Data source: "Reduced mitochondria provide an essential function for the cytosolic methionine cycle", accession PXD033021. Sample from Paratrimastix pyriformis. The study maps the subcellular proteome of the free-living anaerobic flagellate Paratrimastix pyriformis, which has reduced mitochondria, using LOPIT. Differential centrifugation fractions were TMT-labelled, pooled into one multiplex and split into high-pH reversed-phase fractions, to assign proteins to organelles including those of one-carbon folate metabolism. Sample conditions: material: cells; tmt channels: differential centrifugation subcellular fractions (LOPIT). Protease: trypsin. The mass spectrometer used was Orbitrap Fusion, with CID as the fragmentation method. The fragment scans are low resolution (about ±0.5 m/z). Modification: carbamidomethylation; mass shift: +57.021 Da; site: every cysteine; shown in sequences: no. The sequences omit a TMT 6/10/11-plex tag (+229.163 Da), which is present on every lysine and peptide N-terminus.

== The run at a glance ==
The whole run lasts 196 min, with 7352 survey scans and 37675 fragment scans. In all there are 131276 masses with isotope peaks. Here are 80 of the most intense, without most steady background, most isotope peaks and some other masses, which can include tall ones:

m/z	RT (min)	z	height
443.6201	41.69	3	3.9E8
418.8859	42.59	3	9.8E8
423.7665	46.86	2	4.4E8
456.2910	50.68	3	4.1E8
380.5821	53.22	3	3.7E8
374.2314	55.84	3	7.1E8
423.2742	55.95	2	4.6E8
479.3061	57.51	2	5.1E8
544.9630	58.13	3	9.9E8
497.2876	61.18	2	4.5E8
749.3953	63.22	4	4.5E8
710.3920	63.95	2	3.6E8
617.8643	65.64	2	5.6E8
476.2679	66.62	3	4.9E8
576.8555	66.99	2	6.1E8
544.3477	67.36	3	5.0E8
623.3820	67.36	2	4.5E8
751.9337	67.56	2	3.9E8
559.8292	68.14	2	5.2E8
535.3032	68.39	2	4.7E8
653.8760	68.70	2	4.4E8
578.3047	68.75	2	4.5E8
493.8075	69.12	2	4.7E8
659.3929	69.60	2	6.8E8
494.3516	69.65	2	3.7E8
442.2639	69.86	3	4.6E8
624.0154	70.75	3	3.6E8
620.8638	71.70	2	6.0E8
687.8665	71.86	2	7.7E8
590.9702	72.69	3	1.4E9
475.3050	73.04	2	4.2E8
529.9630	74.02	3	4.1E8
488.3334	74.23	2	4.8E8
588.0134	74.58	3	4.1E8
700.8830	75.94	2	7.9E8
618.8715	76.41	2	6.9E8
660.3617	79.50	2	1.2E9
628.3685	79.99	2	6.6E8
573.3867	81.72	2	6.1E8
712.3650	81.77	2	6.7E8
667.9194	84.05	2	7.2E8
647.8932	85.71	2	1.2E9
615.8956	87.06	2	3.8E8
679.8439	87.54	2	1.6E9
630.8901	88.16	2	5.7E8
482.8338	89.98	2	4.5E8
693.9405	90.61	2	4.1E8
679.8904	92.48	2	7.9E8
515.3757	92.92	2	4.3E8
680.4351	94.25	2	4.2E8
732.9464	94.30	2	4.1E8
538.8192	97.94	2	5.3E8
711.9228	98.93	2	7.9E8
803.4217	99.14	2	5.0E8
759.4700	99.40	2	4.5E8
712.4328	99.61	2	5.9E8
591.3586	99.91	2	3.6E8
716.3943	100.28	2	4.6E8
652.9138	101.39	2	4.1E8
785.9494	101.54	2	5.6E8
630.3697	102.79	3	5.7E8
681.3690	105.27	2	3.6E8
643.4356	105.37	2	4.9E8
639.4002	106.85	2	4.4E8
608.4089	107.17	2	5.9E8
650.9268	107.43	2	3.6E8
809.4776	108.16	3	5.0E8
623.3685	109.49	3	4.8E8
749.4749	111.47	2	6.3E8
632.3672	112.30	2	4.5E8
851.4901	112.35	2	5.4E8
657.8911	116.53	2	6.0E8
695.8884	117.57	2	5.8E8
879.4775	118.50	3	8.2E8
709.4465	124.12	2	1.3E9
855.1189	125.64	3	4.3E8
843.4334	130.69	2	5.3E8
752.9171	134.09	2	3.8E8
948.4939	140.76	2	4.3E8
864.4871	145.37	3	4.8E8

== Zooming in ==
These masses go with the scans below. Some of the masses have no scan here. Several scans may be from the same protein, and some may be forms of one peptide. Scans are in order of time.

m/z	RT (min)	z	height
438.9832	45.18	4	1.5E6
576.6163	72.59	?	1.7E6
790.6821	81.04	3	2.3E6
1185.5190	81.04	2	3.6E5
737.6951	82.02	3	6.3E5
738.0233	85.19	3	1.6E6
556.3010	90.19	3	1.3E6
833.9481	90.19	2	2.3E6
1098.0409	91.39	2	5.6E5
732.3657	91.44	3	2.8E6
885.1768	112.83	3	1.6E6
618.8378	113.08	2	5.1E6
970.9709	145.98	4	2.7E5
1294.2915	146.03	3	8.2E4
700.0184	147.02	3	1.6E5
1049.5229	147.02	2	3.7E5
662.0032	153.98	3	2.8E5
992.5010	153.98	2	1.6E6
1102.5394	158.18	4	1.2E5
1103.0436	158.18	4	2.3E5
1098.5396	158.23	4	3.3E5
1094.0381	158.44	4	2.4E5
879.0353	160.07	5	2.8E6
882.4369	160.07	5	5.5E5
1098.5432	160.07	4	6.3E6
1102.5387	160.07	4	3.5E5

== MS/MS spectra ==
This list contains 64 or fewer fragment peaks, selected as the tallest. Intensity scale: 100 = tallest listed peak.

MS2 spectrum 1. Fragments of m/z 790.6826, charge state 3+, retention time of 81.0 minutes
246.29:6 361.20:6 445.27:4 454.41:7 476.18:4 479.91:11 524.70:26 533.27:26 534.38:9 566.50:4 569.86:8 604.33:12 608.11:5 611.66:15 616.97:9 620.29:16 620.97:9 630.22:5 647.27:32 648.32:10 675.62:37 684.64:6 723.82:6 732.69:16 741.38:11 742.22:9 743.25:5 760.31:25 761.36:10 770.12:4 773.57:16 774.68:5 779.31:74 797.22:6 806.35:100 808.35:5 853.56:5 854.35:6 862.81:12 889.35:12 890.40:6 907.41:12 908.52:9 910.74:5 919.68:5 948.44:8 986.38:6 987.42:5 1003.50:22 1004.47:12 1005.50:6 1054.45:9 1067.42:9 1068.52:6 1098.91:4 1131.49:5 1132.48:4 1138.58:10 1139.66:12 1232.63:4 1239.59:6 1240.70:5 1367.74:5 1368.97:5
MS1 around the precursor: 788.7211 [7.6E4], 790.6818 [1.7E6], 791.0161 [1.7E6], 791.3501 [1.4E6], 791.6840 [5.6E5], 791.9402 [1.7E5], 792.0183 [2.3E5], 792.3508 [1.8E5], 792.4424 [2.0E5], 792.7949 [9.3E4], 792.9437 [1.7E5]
Fragment assignments:
y2 +AR: 246.29
y3 +D: 361.20
y4 +D: 476.18
y5 +G: 533.27
y6 +N: 647.27
y7 +L: 760.31
y8 +E: 889.35
y8²⁺: 445.27
y9 +N: 1003.50
y10 +Q: 1131.49
y10²⁺: 566.50
y11 +T: 1232.63
y11²⁺: 616.97
b3 +CDV: 604.33
b5 +AM: 806.35
b6 +T: 907.41
b7 +C: 1067.42
b8 +A: 1138.58
b9 +T: 1239.59
b9²⁺: 620.29
b10 +Q: 1367.74
b11²⁺ +N: 741.38
b13²⁺ +EL: 862.81
y6-NH3: 630.22
b10-H2O²⁺: 675.62
b13-H2O²⁺: 853.56
y5 M+1: 534.38
y6 M+1: 648.32
y7 M+1: 761.36
y8 M+1: 890.40
y9 M+1: 1004.47
b7 M+1: 1068.52
y10 M+1: 1132.48
b9 M+1: 1240.70
What it could be:
  CDVAMTCATQNELNGDDAR, secure, 99%
From: Glutamate dehydrogenase (PAPYR_6291, A0ABQ8UHX7)

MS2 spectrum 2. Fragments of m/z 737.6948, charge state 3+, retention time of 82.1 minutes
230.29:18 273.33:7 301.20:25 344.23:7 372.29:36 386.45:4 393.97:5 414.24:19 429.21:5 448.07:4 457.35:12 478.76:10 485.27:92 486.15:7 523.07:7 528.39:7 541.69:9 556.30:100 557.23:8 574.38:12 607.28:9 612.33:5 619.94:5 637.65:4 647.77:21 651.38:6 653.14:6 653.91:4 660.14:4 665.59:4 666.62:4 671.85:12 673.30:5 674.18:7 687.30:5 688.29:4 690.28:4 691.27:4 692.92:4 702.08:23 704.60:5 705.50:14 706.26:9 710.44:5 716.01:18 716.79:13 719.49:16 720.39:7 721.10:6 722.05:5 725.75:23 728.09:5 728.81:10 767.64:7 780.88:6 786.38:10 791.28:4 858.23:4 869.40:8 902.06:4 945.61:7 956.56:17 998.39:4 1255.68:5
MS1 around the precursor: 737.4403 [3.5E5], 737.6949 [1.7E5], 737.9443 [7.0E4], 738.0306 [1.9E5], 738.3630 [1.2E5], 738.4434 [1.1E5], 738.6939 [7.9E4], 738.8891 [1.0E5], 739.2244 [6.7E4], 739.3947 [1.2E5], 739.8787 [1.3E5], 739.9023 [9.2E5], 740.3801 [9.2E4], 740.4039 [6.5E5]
Fragment assignments:
y5: 651.38
y7 +MS: 869.40
y8 +E: 998.39
y11 +SGL: 1255.68
b1 +A: 301.20
b6: 687.30
b7 +V: 786.38
b9 +AV: 956.56
b9²⁺: 478.76
b12²⁺ +SGL: 607.28
b13²⁺ +E: 671.85
b15²⁺ +MS: 780.88
b17²⁺ +QN: 902.06
b18²⁺ +S: 945.61
b3-NH3: 485.27
b5-H2O: 612.33
a1: 273.33
y9²⁺ or b4-NH3: 556.30
b3-NH3 M+1: 486.15
What it could be:
  ASNAGGVAVSGLEMSQNSM(+15.99)R, secure, 99%
From: Glutamate dehydrogenase (PAPYR_6291, A0ABQ8UHX7)

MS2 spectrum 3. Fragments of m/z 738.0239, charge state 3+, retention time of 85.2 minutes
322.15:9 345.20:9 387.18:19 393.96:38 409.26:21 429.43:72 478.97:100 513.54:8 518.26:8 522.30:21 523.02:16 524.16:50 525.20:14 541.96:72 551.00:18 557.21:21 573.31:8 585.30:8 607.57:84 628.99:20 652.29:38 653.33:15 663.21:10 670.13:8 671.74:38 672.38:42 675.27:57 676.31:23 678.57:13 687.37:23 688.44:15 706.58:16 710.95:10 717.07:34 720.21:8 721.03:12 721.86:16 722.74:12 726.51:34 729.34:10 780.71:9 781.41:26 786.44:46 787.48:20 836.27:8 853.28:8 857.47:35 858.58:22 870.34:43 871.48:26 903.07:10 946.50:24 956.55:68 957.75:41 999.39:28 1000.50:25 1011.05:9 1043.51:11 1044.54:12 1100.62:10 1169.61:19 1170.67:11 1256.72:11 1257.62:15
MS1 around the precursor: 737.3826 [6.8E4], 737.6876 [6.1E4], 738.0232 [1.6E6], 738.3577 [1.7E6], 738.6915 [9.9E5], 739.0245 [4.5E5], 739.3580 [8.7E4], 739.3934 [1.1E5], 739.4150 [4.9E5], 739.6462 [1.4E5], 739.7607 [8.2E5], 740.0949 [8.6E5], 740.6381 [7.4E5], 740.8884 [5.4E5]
Compared with scan 2, this peptide measures about 0.99 Da heavier. Shared peaks include scan 2's b6, b7, b9²⁺, b12²⁺ and b13²⁺.
Fragment assignments:
y2 +M(+15.99)R: 322.15
y3 +S: 409.26
y4 +N(+0.98): 524.16
y5 +Q: 652.29
y7 +MS: 870.34
y8 +E: 999.39
y10 +GL: 1169.61
y10²⁺: 585.30
y11²⁺ +S: 628.99
y12²⁺ +V: 678.57
b4: 573.31
b6 +GG: 687.37
b7 +V: 786.44
b8 +A: 857.47
b8²⁺: 429.43
b9²⁺ +V: 478.97
b10 +S: 1043.51
b10²⁺: 522.30
b11 +G: 1100.62
b11²⁺: 551.00
b12²⁺ +L: 607.57
b13²⁺ +E: 671.74
y7-NH3: 853.28
y12-NH3²⁺: 670.13
b11-H2O²⁺: 541.96
b9 or y19²⁺: 956.55
y4 M+1: 525.20
y5 M+1: 653.33
b7 M+1: 787.48
b8 M+1: 858.58
y7 M+1: 871.48
y10 M+1: 1170.67
What it could be:
  ASNAGGVAVSGLEMSQN(+0.98)SM(+15.99)R, uncertain, 60%
  ASNAGGVAVSGLEMSQ(+0.98)NSM(+15.99)R, outside chance, 35%
Positional isomers that this scan does not fully resolve.
From: Glutamate dehydrogenase (PAPYR_6291, A0ABQ8UHX7)

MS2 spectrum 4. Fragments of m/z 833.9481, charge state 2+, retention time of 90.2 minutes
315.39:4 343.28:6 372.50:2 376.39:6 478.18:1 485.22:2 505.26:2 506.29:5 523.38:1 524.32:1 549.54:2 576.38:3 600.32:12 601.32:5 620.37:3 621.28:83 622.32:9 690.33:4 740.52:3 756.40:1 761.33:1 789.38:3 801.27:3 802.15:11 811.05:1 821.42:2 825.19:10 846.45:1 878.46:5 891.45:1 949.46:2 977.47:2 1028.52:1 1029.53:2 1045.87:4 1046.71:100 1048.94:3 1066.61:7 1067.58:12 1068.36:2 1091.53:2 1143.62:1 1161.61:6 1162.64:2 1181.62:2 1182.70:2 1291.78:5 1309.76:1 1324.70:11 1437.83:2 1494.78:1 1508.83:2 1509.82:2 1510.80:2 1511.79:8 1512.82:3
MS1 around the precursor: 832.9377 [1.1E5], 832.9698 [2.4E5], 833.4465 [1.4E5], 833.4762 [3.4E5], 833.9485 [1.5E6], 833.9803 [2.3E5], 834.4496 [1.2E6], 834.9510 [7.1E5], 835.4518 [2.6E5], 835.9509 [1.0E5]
Fragment assignments:
y1 +K: 376.39
y2 +E: 505.26
y3 +A: 576.38
y6 +GMN: 878.46
y8 +PA: 1046.71
y9 +D: 1161.61
y10 +Y: 1324.70
b1 +I: 343.28
b2 +Y: 506.29
b3 +D: 621.28
b5 +PA: 789.38
b7 +GM: 977.47
b10 +NAE: 1291.78
a1: 315.39
prec-H2O²⁺: 825.19
b3 M+1: 622.32
What it could be:
  IYDPAGMNAEK, secure, 99%
From: Glutamate dehydrogenase (PAPYR_6291, A0ABQ8UHX7)

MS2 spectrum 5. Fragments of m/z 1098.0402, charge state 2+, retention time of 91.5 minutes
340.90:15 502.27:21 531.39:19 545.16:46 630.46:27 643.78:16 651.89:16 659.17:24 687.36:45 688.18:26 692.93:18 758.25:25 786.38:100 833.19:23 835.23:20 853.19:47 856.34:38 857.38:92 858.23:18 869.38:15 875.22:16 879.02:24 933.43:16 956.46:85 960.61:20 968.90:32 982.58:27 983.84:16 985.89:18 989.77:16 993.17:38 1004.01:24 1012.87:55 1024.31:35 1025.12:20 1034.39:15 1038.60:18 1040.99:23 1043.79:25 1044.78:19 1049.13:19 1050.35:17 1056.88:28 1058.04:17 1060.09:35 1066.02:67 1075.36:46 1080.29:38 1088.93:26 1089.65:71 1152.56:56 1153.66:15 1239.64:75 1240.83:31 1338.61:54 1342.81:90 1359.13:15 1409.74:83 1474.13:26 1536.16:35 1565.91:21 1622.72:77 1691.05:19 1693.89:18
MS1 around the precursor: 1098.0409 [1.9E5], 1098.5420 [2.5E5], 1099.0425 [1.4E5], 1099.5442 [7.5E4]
Relative to scan 2, this peptide measures about 16.00 Da lighter. The peaks in common include that scan's b6, b7 and b9. Moved by the same mass: that scan's y7 to 853.19, y8 to 982.58, y11 to 1239.64.
Fragment assignments:
y7: 853.19
y8 +E: 982.58
y10 +GL: 1152.56
y11 +S: 1239.64
y12 +V: 1338.61
y13 +A: 1409.74
y15 +GV: 1565.91
y16 +G: 1622.72
y17 +A: 1693.89
b3 +ASN: 502.27
b5 +AG: 630.46
b6 +G: 687.36
b7 +V: 786.38
b8 +A: 857.38
b9 +V: 956.46
b10 +S: 1043.79
b13 +GLE: 1342.81
prec-H2O²⁺: 1088.93
b6 M+1: 688.18
b8 M+1: 858.23
b10 M+1: 1044.78
y10 M+1: 1153.66
y11 M+1: 1240.83
What it could be:
  ASNAGGVAVSGLEMSQNSMR, secure, 99%
From: Glutamate dehydrogenase (PAPYR_6291, A0ABQ8UHX7)

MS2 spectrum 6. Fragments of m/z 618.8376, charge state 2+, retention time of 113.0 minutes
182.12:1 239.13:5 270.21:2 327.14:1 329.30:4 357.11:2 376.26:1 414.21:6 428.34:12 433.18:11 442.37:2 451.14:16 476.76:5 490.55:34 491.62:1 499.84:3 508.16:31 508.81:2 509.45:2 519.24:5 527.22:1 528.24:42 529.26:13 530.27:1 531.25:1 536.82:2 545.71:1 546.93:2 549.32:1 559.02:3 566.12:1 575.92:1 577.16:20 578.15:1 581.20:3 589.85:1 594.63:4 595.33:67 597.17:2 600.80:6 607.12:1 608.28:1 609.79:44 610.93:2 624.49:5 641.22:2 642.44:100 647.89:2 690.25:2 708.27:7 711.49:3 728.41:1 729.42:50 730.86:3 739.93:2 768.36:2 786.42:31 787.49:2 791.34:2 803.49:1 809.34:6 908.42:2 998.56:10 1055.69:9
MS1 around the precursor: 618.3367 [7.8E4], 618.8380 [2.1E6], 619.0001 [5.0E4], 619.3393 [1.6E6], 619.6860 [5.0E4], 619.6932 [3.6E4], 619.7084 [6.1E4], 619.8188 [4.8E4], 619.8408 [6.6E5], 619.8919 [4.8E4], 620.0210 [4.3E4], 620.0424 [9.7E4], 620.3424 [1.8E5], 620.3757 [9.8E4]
Fragment assignments:
y2 +GY: 239.13
y4 +PD: 451.14
y5 +G: 508.16
y6 +S: 595.33
y7 +I: 708.27
y8 +T: 809.34
b1 +V: 329.30
b2 +V: 428.34
b4 +TI: 642.44
b5 +S: 729.42
b6 +G: 786.42
b8 +PD: 998.56
b9 +G: 1055.69
y4-H2O: 433.18
y6-H2O: 577.16
y8-H2O: 791.34
b4-H2O: 624.49
b5-H2O: 711.49
prec-H2O²⁺: 609.79
y6-H2O M+1: 578.15
b6 M+1: 787.49
What it could be:
  VVTISGPDGY, secure, 99%
From: Glutamate dehydrogenase (PAPYR_6291, A0ABQ8UHX7)

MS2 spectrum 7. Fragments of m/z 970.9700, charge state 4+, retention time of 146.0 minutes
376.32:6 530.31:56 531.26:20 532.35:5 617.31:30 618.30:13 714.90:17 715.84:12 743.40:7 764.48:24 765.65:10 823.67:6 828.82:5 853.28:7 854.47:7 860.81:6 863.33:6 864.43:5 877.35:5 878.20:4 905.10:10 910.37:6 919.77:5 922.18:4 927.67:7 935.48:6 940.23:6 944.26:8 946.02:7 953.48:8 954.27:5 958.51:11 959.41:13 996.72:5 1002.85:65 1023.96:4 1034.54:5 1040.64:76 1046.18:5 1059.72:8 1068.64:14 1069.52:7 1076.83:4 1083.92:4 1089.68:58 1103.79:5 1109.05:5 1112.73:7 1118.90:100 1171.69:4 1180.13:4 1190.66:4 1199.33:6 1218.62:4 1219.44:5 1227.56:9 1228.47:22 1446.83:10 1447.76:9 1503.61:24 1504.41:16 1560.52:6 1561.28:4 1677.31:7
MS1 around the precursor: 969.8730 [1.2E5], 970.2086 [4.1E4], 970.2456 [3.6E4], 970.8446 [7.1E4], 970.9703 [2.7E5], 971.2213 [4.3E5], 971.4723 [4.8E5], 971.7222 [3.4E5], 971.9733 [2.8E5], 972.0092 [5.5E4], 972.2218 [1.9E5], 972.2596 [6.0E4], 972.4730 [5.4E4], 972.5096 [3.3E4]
Fragment assignments:
y1 +K: 376.32
y3 +PG: 530.31
y4 +S: 617.31
y5 +F: 764.48
y6 +L: 877.35
y15²⁺: 919.77
y21²⁺: 1227.56
b5: 853.28
b6 +G: 910.37
b11²⁺: 714.90
y19²⁺ or y9: 1118.90
y3 M+1: 531.26
y4 M+1: 618.30
y5 M+1: 765.65
What it could be:
  GCM(+15.99)CVGEGSNMGCTPEAIEVLQHAGLLFSPGK, probable, 85%
  GCMCVGEGSNM(+15.99)GCTPEAIEVLQHAGLLFSPGK, outside chance, 5%
Positional isomers that this scan does not fully resolve.
From: Glutamate dehydrogenase (PAPYR_6291, A0ABQ8UHX7)

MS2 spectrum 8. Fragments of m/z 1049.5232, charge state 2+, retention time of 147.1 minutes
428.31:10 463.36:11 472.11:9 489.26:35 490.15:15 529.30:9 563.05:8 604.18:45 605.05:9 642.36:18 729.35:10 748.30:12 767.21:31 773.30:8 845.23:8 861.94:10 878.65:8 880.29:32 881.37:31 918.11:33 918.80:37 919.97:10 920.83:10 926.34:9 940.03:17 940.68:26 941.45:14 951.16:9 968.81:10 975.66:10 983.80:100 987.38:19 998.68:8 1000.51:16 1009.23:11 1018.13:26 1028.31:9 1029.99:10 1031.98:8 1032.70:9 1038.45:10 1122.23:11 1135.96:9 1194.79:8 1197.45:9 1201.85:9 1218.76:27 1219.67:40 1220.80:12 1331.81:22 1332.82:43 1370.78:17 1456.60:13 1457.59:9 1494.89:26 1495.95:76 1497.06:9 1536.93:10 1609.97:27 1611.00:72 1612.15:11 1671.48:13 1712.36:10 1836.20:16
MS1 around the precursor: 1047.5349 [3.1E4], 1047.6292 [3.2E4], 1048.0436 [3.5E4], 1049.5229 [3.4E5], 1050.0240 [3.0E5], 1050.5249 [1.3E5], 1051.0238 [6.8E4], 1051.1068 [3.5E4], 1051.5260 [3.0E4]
Against scan 6, the neutral mass is about 861.37 Da heavier. The peaks in common include that scan's b2, b4, b5 and b8. Shifted by that mass: that scan's y6 to 1456.60 (y14 here).
Fragment assignments:
y5: 489.26
y6 +D: 604.18
y7 +Y: 767.21
y8 +I: 880.29
y14: 1456.60
b2 +VV: 428.31
b3 +T: 529.30
b4 +I: 642.36
b5 +S: 729.35
b8 +GPD: 998.68
b10 +GY: 1218.76
b11 +I: 1331.81
b12 +Y: 1494.89
b13 +D: 1609.97
y11-H2O: 1197.45
y5 M+1: 490.15
y6 M+1: 605.05
y14 M+1: 1457.59
What it could be:
  VVTISGPDGYIYDPAGMN, secure, 99%
From: Glutamate dehydrogenase (PAPYR_6291, A0ABQ8UHX7)

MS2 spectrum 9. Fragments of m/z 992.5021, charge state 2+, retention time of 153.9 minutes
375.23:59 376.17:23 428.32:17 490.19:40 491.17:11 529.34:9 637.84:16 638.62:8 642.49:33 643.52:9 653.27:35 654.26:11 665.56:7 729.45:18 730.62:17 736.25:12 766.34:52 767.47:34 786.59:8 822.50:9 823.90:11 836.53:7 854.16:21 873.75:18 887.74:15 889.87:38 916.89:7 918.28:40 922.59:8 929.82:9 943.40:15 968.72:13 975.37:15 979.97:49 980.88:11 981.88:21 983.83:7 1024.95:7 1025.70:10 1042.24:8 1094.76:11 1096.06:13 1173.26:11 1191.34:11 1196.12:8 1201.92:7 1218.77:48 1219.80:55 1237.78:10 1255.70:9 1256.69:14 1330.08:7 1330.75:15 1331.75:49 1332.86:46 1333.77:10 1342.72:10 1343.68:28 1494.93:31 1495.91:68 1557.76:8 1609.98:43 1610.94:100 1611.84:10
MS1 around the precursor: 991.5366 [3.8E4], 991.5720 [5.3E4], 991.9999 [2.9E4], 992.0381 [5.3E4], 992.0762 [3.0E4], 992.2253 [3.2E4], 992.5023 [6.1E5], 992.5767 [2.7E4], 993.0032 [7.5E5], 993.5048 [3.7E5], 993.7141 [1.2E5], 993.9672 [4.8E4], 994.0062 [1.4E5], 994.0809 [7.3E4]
Relative to scan 8, this peptide measures about 114.04 Da lighter. Shared peaks include scan 8's b2, b3, b4, b5, b10, b11, b12 and b13. Moved by the same mass: that scan's y5 to 375.23 (y4 here), y6 to 490.19 (y5 here), y7 to 653.27 (y6 here), y8 to 766.34 (y7 here), y14 to 1342.72 (y13 here).
Fragment assignments:
y4: 375.23
y5 +D: 490.19
y6 +Y: 653.27
y7 +I: 766.34
y13: 1342.72
b2 +VV: 428.32
b3 +T: 529.34
b4 +I: 642.49
b5 +S: 729.45
b6 +G: 786.59
b10: 1218.77
b11 +I: 1331.75
b12 +Y: 1494.93
b13 +D: 1609.98
y5 M+1: 491.17
b4 M+1: 643.52
y6 M+1: 654.26
b11 M+1: 1332.86
What it could be:
  VVTISGPDGYIYDPAGM, secure, 99%
From: Glutamate dehydrogenase (PAPYR_6291, A0ABQ8UHX7)

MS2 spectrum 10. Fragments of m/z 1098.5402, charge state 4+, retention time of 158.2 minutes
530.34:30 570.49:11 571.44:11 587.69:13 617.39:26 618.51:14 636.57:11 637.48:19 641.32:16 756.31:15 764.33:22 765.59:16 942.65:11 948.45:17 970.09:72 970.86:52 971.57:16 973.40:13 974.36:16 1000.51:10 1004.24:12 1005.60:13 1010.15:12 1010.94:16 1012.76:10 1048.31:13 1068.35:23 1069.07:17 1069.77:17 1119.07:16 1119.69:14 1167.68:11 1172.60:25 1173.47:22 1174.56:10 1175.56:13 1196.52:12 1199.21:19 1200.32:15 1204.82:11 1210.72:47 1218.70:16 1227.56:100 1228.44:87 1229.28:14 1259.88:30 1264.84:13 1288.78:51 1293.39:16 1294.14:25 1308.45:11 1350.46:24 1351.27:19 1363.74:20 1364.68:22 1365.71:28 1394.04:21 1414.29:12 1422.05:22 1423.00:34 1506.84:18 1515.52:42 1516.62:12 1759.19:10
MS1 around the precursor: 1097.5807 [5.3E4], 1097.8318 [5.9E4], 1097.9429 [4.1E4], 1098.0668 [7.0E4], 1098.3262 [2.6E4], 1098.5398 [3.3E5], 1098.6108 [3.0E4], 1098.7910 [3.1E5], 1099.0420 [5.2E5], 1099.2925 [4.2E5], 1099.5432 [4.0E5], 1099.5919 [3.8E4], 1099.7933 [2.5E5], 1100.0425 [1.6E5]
Against scan 7, this peptide measures about 510.28 Da heavier. Shared peaks include that scan's y3, y4, y5 and y21²⁺. Moved by the same mass, divided by the ion's charge: scan 7's b5 to 1363.74 (b10 here), b11²⁺ to 970.09 (b16²⁺ here).
Fragment assignments:
y3 +PGK: 530.34
y4 +S: 617.39
y5 +F: 764.33
y18²⁺: 1068.35
y21²⁺ +GCT: 1227.56
y25²⁺: 1422.05
y25³⁺: 948.45
b3 +QLV: 570.49
b4 +A: 641.32
b5 +N(+0.98): 756.31
b7 +GC: 973.40
b10 +MCV: 1363.74
b16²⁺: 970.09
y11-H2O: 1365.71
y4 M+1: 618.51
What it could be:
  QLVAN(+0.98)GCMCVGEGSNMGCTPEAIEVLQHAGLLFSPGK, favoured, 65%
From: Glutamate dehydrogenase (PAPYR_6291, A0ABQ8UHX7), if the peptide is right

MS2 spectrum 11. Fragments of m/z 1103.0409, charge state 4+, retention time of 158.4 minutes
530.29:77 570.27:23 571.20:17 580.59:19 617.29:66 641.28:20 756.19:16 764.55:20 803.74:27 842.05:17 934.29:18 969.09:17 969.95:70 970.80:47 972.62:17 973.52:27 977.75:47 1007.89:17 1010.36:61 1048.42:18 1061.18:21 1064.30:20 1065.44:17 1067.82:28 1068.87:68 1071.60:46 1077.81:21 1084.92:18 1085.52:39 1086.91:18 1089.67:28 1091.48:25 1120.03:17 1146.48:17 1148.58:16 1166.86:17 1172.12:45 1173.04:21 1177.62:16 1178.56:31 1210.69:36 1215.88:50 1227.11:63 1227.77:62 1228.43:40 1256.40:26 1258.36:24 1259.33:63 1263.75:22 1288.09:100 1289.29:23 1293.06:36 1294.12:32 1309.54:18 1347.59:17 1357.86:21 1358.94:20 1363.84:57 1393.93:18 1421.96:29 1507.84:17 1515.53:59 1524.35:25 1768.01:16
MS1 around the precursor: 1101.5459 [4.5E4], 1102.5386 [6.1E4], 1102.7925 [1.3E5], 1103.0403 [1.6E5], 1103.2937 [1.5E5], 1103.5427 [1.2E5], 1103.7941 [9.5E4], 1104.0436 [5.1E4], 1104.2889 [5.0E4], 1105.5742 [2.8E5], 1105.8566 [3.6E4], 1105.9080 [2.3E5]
Fragment assignments:
y3 +PGK: 530.29
y4 +S: 617.29
y5 +F: 764.55
y21²⁺: 1227.11
y23²⁺ +NM(+15.99): 1357.86
y33³⁺: 1256.40
b3 +QLV: 570.27
b4 +A: 641.28
b10: 1363.84
b18²⁺: 1086.91
y7-H2O: 972.62
b7 or y7-NH3: 973.52
What it could be:
  QLVAN(+0.98)GCMCVGEGSNM(+15.99)GCTPEAIEVLQHAGLLFSPGK at M+2, favoured, 75%
From: Glutamate dehydrogenase (PAPYR_6291, A0ABQ8UHX7), if the peptide is right

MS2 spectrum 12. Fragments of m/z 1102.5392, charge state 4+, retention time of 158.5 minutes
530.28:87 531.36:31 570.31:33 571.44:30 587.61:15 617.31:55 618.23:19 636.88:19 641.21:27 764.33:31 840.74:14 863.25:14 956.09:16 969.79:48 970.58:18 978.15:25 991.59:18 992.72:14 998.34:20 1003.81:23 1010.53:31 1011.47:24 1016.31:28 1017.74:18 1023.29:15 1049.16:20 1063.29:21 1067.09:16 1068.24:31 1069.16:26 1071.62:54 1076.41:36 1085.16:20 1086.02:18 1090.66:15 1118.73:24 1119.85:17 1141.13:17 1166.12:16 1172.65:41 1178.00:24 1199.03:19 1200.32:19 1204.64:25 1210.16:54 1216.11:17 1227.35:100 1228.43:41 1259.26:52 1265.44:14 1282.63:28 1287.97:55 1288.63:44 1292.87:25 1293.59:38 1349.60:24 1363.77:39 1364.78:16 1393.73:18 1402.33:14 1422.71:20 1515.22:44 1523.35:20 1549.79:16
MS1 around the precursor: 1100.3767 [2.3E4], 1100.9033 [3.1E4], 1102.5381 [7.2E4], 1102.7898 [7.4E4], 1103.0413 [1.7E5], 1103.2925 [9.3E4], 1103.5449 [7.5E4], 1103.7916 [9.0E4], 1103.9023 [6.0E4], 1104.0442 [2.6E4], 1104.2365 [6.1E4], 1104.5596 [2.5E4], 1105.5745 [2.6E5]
Fragment assignments:
y3 +PGK: 530.28
y4 +S: 617.31
y5 +F: 764.33
y18²⁺: 1068.24
y21²⁺ +GCT: 1227.35
y22²⁺ +M: 1292.87
y23²⁺ +N: 1349.60
y27²⁺: 1515.22
b3 +QLV: 570.31
y19²⁺ or y9: 1118.73
y31³⁺ or y20²⁺: 1199.03
y3 M+1: 531.36
y4 M+1: 618.23
What it could be:
  QLVAN(+0.98)GCM(+15.99)CVGEGSNMGCTPEAIEVLQHAGLLFSPGK, outside chance, 35%
  QLVAN(+0.98)GCMCVGEGSNM(+15.99)GCTPEAIEVLQHAGLLFSPGK, outside chance, 30%
Positional isomers that this scan does not fully resolve.
From: Glutamate dehydrogenase (PAPYR_6291, A0ABQ8UHX7), if the peptide is right

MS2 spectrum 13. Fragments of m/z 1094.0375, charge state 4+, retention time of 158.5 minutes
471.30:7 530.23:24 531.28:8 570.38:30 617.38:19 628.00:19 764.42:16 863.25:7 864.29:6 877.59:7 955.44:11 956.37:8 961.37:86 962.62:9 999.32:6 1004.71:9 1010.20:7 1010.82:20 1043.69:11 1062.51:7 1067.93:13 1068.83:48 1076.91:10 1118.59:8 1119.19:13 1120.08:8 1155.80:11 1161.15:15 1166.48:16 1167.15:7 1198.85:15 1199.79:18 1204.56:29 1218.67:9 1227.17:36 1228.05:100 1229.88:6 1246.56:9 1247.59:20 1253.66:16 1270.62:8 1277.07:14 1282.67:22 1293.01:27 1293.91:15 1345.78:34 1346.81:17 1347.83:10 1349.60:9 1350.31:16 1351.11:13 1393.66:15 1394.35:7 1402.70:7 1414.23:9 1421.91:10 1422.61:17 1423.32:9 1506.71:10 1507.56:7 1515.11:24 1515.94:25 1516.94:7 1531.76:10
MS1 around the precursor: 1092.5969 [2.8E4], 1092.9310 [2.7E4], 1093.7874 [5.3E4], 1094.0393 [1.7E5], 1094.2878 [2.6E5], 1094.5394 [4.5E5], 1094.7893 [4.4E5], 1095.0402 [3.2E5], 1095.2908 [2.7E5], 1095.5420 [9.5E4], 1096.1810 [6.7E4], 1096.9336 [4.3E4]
Compared with scan 7, the neutral mass is about 492.27 Da heavier. Shared peaks include that scan's y3, y4, y5, y6 and y21²⁺. Moved by the same mass, divided by the ion's charge: scan 7's b5 to 1345.78 (b10 here), b6 to 1402.70 (b11 here), b11²⁺ to 961.37 (b16²⁺ here).
Fragment assignments:
y3 +PGK: 530.23
y4 +S: 617.38
y5 +F: 764.42
y6 +L: 877.59
y14²⁺: 863.25
y20²⁺: 1198.85
y21²⁺ +G: 1227.17
y22²⁺ +M: 1293.01
y23²⁺ +N: 1349.60
y24²⁺ +S: 1393.66
y25²⁺ +G: 1421.91
y27²⁺ +GE: 1515.11
y27³⁺: 1010.20
b2 +QL: 471.30
b3 +V: 570.38
b7: 955.44
b9 +MC: 1246.56
b10 +V: 1345.78
b11 +G: 1402.70
b12 +E: 1531.76
b16²⁺: 961.37
y9 or y19²⁺: 1118.59
y3 M+1: 531.28
b7 M+1: 956.37
b10 M+1: 1346.81
What it could be:
  QLVAN(-17.03)GCMCVGEGSNMGCTPEAIEVLQHAGLLFSPGK, favoured, 70%
From: Glutamate dehydrogenase (PAPYR_6291, A0ABQ8UHX7), if the peptide is right

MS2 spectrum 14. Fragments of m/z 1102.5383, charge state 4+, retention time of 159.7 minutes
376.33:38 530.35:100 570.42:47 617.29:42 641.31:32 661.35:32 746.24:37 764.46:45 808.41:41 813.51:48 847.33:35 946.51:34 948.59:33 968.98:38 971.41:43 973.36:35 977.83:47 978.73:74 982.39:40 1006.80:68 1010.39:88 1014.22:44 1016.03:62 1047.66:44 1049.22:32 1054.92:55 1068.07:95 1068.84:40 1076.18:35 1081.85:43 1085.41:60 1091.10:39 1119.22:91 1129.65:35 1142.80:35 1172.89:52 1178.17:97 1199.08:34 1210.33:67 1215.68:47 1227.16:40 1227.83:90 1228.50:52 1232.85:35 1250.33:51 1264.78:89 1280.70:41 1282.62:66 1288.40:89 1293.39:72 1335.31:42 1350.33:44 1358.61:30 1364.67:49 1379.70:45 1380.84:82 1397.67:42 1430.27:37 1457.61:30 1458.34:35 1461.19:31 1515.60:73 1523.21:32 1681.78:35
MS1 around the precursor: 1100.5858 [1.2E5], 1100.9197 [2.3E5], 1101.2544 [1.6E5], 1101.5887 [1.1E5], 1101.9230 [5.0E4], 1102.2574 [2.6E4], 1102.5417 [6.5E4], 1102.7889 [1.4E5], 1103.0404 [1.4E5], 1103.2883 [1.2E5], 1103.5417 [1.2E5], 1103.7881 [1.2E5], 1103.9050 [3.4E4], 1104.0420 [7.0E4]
Compared with scan 7, this peptide measures about 526.27 Da heavier. Recurring here: scan 7's y1, y3, y4, y5 and y21²⁺.
Fragment assignments:
y1 +K: 376.33
y3 +PG: 530.35
y4 +S: 617.29
y5 +F: 764.46
y8 +GLL: 1047.66
y18²⁺: 1068.07
y21²⁺ +GCT: 1227.16
y27²⁺: 1523.21
b3 +QLV: 570.42
b4 +A: 641.31
b6 +N(+0.98)G: 813.51
b9 +CMC: 1264.78
b21²⁺: 1250.33
y20²⁺ or y31³⁺: 1199.08
What it could be:
  QLVAN(+0.98)GCMCVGEGSNM(+15.99)GCTPEAIEVLQHAGLLFSPGK, uncertain, 60%
  QLVAN(+0.98)GCM(+15.99)CVGEGSNMGCTPEAIEVLQHAGLLFSPGK, outside chance, 20%
Positional isomers that this scan does not fully resolve.
From: Glutamate dehydrogenase (PAPYR_6291, A0ABQ8UHX7), if the peptide is right

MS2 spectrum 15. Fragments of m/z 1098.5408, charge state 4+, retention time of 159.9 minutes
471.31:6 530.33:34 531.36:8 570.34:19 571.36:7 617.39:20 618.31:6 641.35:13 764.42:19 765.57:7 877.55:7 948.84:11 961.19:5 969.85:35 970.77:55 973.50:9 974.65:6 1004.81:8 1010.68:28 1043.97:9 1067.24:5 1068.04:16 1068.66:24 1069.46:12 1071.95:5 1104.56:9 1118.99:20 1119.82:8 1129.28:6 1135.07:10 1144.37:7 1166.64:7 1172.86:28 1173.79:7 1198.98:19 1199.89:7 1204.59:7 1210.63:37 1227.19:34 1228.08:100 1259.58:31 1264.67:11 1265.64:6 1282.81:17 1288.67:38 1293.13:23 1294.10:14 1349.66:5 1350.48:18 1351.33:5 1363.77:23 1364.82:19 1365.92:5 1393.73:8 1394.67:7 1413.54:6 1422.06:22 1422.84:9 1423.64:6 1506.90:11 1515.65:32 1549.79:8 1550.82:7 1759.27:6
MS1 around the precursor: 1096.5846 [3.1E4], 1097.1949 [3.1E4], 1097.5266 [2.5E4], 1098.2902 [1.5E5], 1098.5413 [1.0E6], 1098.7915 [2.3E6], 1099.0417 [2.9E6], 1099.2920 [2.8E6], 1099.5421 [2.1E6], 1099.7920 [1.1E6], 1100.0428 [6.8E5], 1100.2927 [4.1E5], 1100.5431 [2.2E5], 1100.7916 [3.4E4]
Against scan 7, the neutral mass is about 510.28 Da heavier. Recurring here: scan 7's y3, y4, y5, y6 and y21²⁺. Shifted by that mass, divided by the ion's charge: scan 7's b5 to 1363.77 (b10 here), b11²⁺ to 969.85 (b16²⁺ here).
Fragment assignments:
y3 +PGK: 530.33
y4 +S: 617.39
y5 +F: 764.42
y6 +L: 877.55
y18²⁺: 1068.04
y19²⁺ +T: 1118.99
y20²⁺ +C: 1198.98
y21²⁺ +G: 1227.19
y22²⁺ +M: 1293.13
y23²⁺ +N: 1349.66
y25²⁺ +GS: 1422.06
b2 +QL: 471.31
b3 +V: 570.34
b4 +A: 641.35
b7 +N(+0.98)GC: 973.50
b8 +M: 1104.56
b9 +C: 1264.67
b10 +V: 1363.77
b12 +GE: 1549.79
b16²⁺: 969.85
y3 M+1: 531.36
b3 M+1: 571.36
y4 M+1: 618.31
y5 M+1: 765.57
b7 M+1: 974.65
b9 M+1: 1265.64
b10 M+1: 1364.82
b12 M+1: 1550.82
What it could be:
  QLVAN(+0.98)GCMCVGEGSNMGCTPEAIEVLQHAGLLFSPGK, probable, 95%
From: Glutamate dehydrogenase (PAPYR_6291, A0ABQ8UHX7)

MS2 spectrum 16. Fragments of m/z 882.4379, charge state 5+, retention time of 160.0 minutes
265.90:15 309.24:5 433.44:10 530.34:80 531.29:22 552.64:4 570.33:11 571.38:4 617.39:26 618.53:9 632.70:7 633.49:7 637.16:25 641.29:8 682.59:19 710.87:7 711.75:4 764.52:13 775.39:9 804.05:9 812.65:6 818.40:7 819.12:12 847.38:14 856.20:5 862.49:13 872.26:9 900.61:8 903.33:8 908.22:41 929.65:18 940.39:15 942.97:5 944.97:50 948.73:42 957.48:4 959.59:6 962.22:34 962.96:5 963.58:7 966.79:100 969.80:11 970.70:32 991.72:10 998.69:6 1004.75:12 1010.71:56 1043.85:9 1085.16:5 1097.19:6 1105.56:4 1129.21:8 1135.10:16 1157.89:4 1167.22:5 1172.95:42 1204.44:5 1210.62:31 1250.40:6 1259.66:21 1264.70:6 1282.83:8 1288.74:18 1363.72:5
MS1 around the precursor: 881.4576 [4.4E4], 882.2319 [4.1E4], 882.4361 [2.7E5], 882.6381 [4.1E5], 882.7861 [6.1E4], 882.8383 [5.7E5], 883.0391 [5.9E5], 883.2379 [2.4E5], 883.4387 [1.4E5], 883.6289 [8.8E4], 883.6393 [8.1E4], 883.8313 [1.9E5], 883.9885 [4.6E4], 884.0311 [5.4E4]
Fragment assignments:
y2 +GK: 433.44
y3 +P: 530.34
y3²⁺: 265.90
y4 +S: 617.39
y4²⁺: 309.24
y5 +F: 764.52
b3 +QLV: 570.33
b4 +A: 641.29
b9: 1264.70
b10 +V: 1363.72
b10²⁺: 682.59
b12²⁺ +GE: 775.39
b13²⁺ +G: 804.05
b14²⁺ +S: 847.38
y3 M+1: 531.29
b3 M+1: 571.38
y4 M+1: 618.53
What it could be:
  QLVAN(+0.98)GCMCVGEGSNM(+15.99)GCTPEAIEVLQHAGLLFSPGK at M+1, favoured, 75%
  QLVANGCMCVGEGSNM(+15.99)GCTPEAIEVLQHAGLLFSPGK at M+2, outside chance, 5%
The 1 Da shift has two readings: isotope or deamidation.
From: Glutamate dehydrogenase (PAPYR_6291, A0ABQ8UHX7)

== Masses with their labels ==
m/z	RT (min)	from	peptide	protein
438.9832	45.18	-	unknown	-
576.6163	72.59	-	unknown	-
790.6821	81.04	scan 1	CDVAMTCATQNELNGDDAR	Glutamate dehydrogenase (A0ABQ8UHX7)
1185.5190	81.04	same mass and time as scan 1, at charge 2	CDVAMTCATQNELNGDDAR	Glutamate dehydrogenase (A0ABQ8UHX7)
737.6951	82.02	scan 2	ASNAGGVAVSGLEMSQNSM(+15.99)R	Glutamate dehydrogenase (A0ABQ8UHX7)
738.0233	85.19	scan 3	ASNAGGVAVSGLEMSQN(+0.98)SM(+15.99)R (site uncertain)	Glutamate dehydrogenase (A0ABQ8UHX7)
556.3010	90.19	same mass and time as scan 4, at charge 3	IYDPAGMNAEK	Glutamate dehydrogenase (A0ABQ8UHX7)
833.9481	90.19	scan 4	IYDPAGMNAEK	Glutamate dehydrogenase (A0ABQ8UHX7)
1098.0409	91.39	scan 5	ASNAGGVAVSGLEMSQNSMR	Glutamate dehydrogenase (A0ABQ8UHX7)
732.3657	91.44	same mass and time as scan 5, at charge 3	ASNAGGVAVSGLEMSQNSMR	Glutamate dehydrogenase (A0ABQ8UHX7)
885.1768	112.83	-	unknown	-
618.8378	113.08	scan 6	VVTISGPDGY	Glutamate dehydrogenase (A0ABQ8UHX7)
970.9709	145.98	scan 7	GCM(+15.99)CVGEGSNMGCTPEAIEVLQHAGLLFSPGK (site uncertain)	Glutamate dehydrogenase (A0ABQ8UHX7)
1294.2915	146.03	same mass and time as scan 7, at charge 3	GCM(+15.99)CVGEGSNMGCTPEAIEVLQHAGLLFSPGK (site uncertain)	Glutamate dehydrogenase (A0ABQ8UHX7)
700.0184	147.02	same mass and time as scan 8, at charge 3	VVTISGPDGYIYDPAGMN	Glutamate dehydrogenase (A0ABQ8UHX7)
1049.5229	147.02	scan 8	VVTISGPDGYIYDPAGMN	Glutamate dehydrogenase (A0ABQ8UHX7)
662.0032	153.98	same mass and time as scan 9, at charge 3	VVTISGPDGYIYDPAGM	Glutamate dehydrogenase (A0ABQ8UHX7)
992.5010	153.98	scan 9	VVTISGPDGYIYDPAGM	Glutamate dehydrogenase (A0ABQ8UHX7)
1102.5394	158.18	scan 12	QLVAN(+0.98)GCM(+15.99)CVGEGSNMGCTPEAIEVLQHAGLLFSPGK (only a guess)	Glutamate dehydrogenase (A0ABQ8UHX7), if the peptide is right
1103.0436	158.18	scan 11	QLVAN(+0.98)GCMCVGEGSNM(+15.99)GCTPEAIEVLQHAGLLFSPGK at M+2 (uncertain)	Glutamate dehydrogenase (A0ABQ8UHX7), if the peptide is right
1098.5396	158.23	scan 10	QLVAN(+0.98)GCMCVGEGSNMGCTPEAIEVLQHAGLLFSPGK (uncertain)	Glutamate dehydrogenase (A0ABQ8UHX7), if the peptide is right
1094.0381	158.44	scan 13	QLVAN(-17.03)GCMCVGEGSNMGCTPEAIEVLQHAGLLFSPGK (uncertain)	Glutamate dehydrogenase (A0ABQ8UHX7), if the peptide is right
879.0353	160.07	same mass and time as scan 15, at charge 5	QLVAN(+0.98)GCMCVGEGSNMGCTPEAIEVLQHAGLLFSPGK	Glutamate dehydrogenase (A0ABQ8UHX7)
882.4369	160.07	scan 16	QLVAN(+0.98)GCMCVGEGSNM(+15.99)GCTPEAIEVLQHAGLLFSPGK at M+1 (uncertain)	Glutamate dehydrogenase (A0ABQ8UHX7)
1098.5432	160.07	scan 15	QLVAN(+0.98)GCMCVGEGSNMGCTPEAIEVLQHAGLLFSPGK	Glutamate dehydrogenase (A0ABQ8UHX7)
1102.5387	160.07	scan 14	QLVAN(+0.98)GCMCVGEGSNM(+15.99)GCTPEAIEVLQHAGLLFSPGK (uncertain)	Glutamate dehydrogenase (A0ABQ8UHX7), if the peptide is right

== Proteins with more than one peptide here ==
- Scans 1, 2, 3, 4, 5, 6, 7, 8, 9, 15 and 16: 8 peptides of Glutamate dehydrogenase (PAPYR_6291, A0ABQ8UHX7). These scans cover residues 256-276 and 314-389 of its 447 residues. Scans 10, 11, 12, 13 and 14 may belong here too.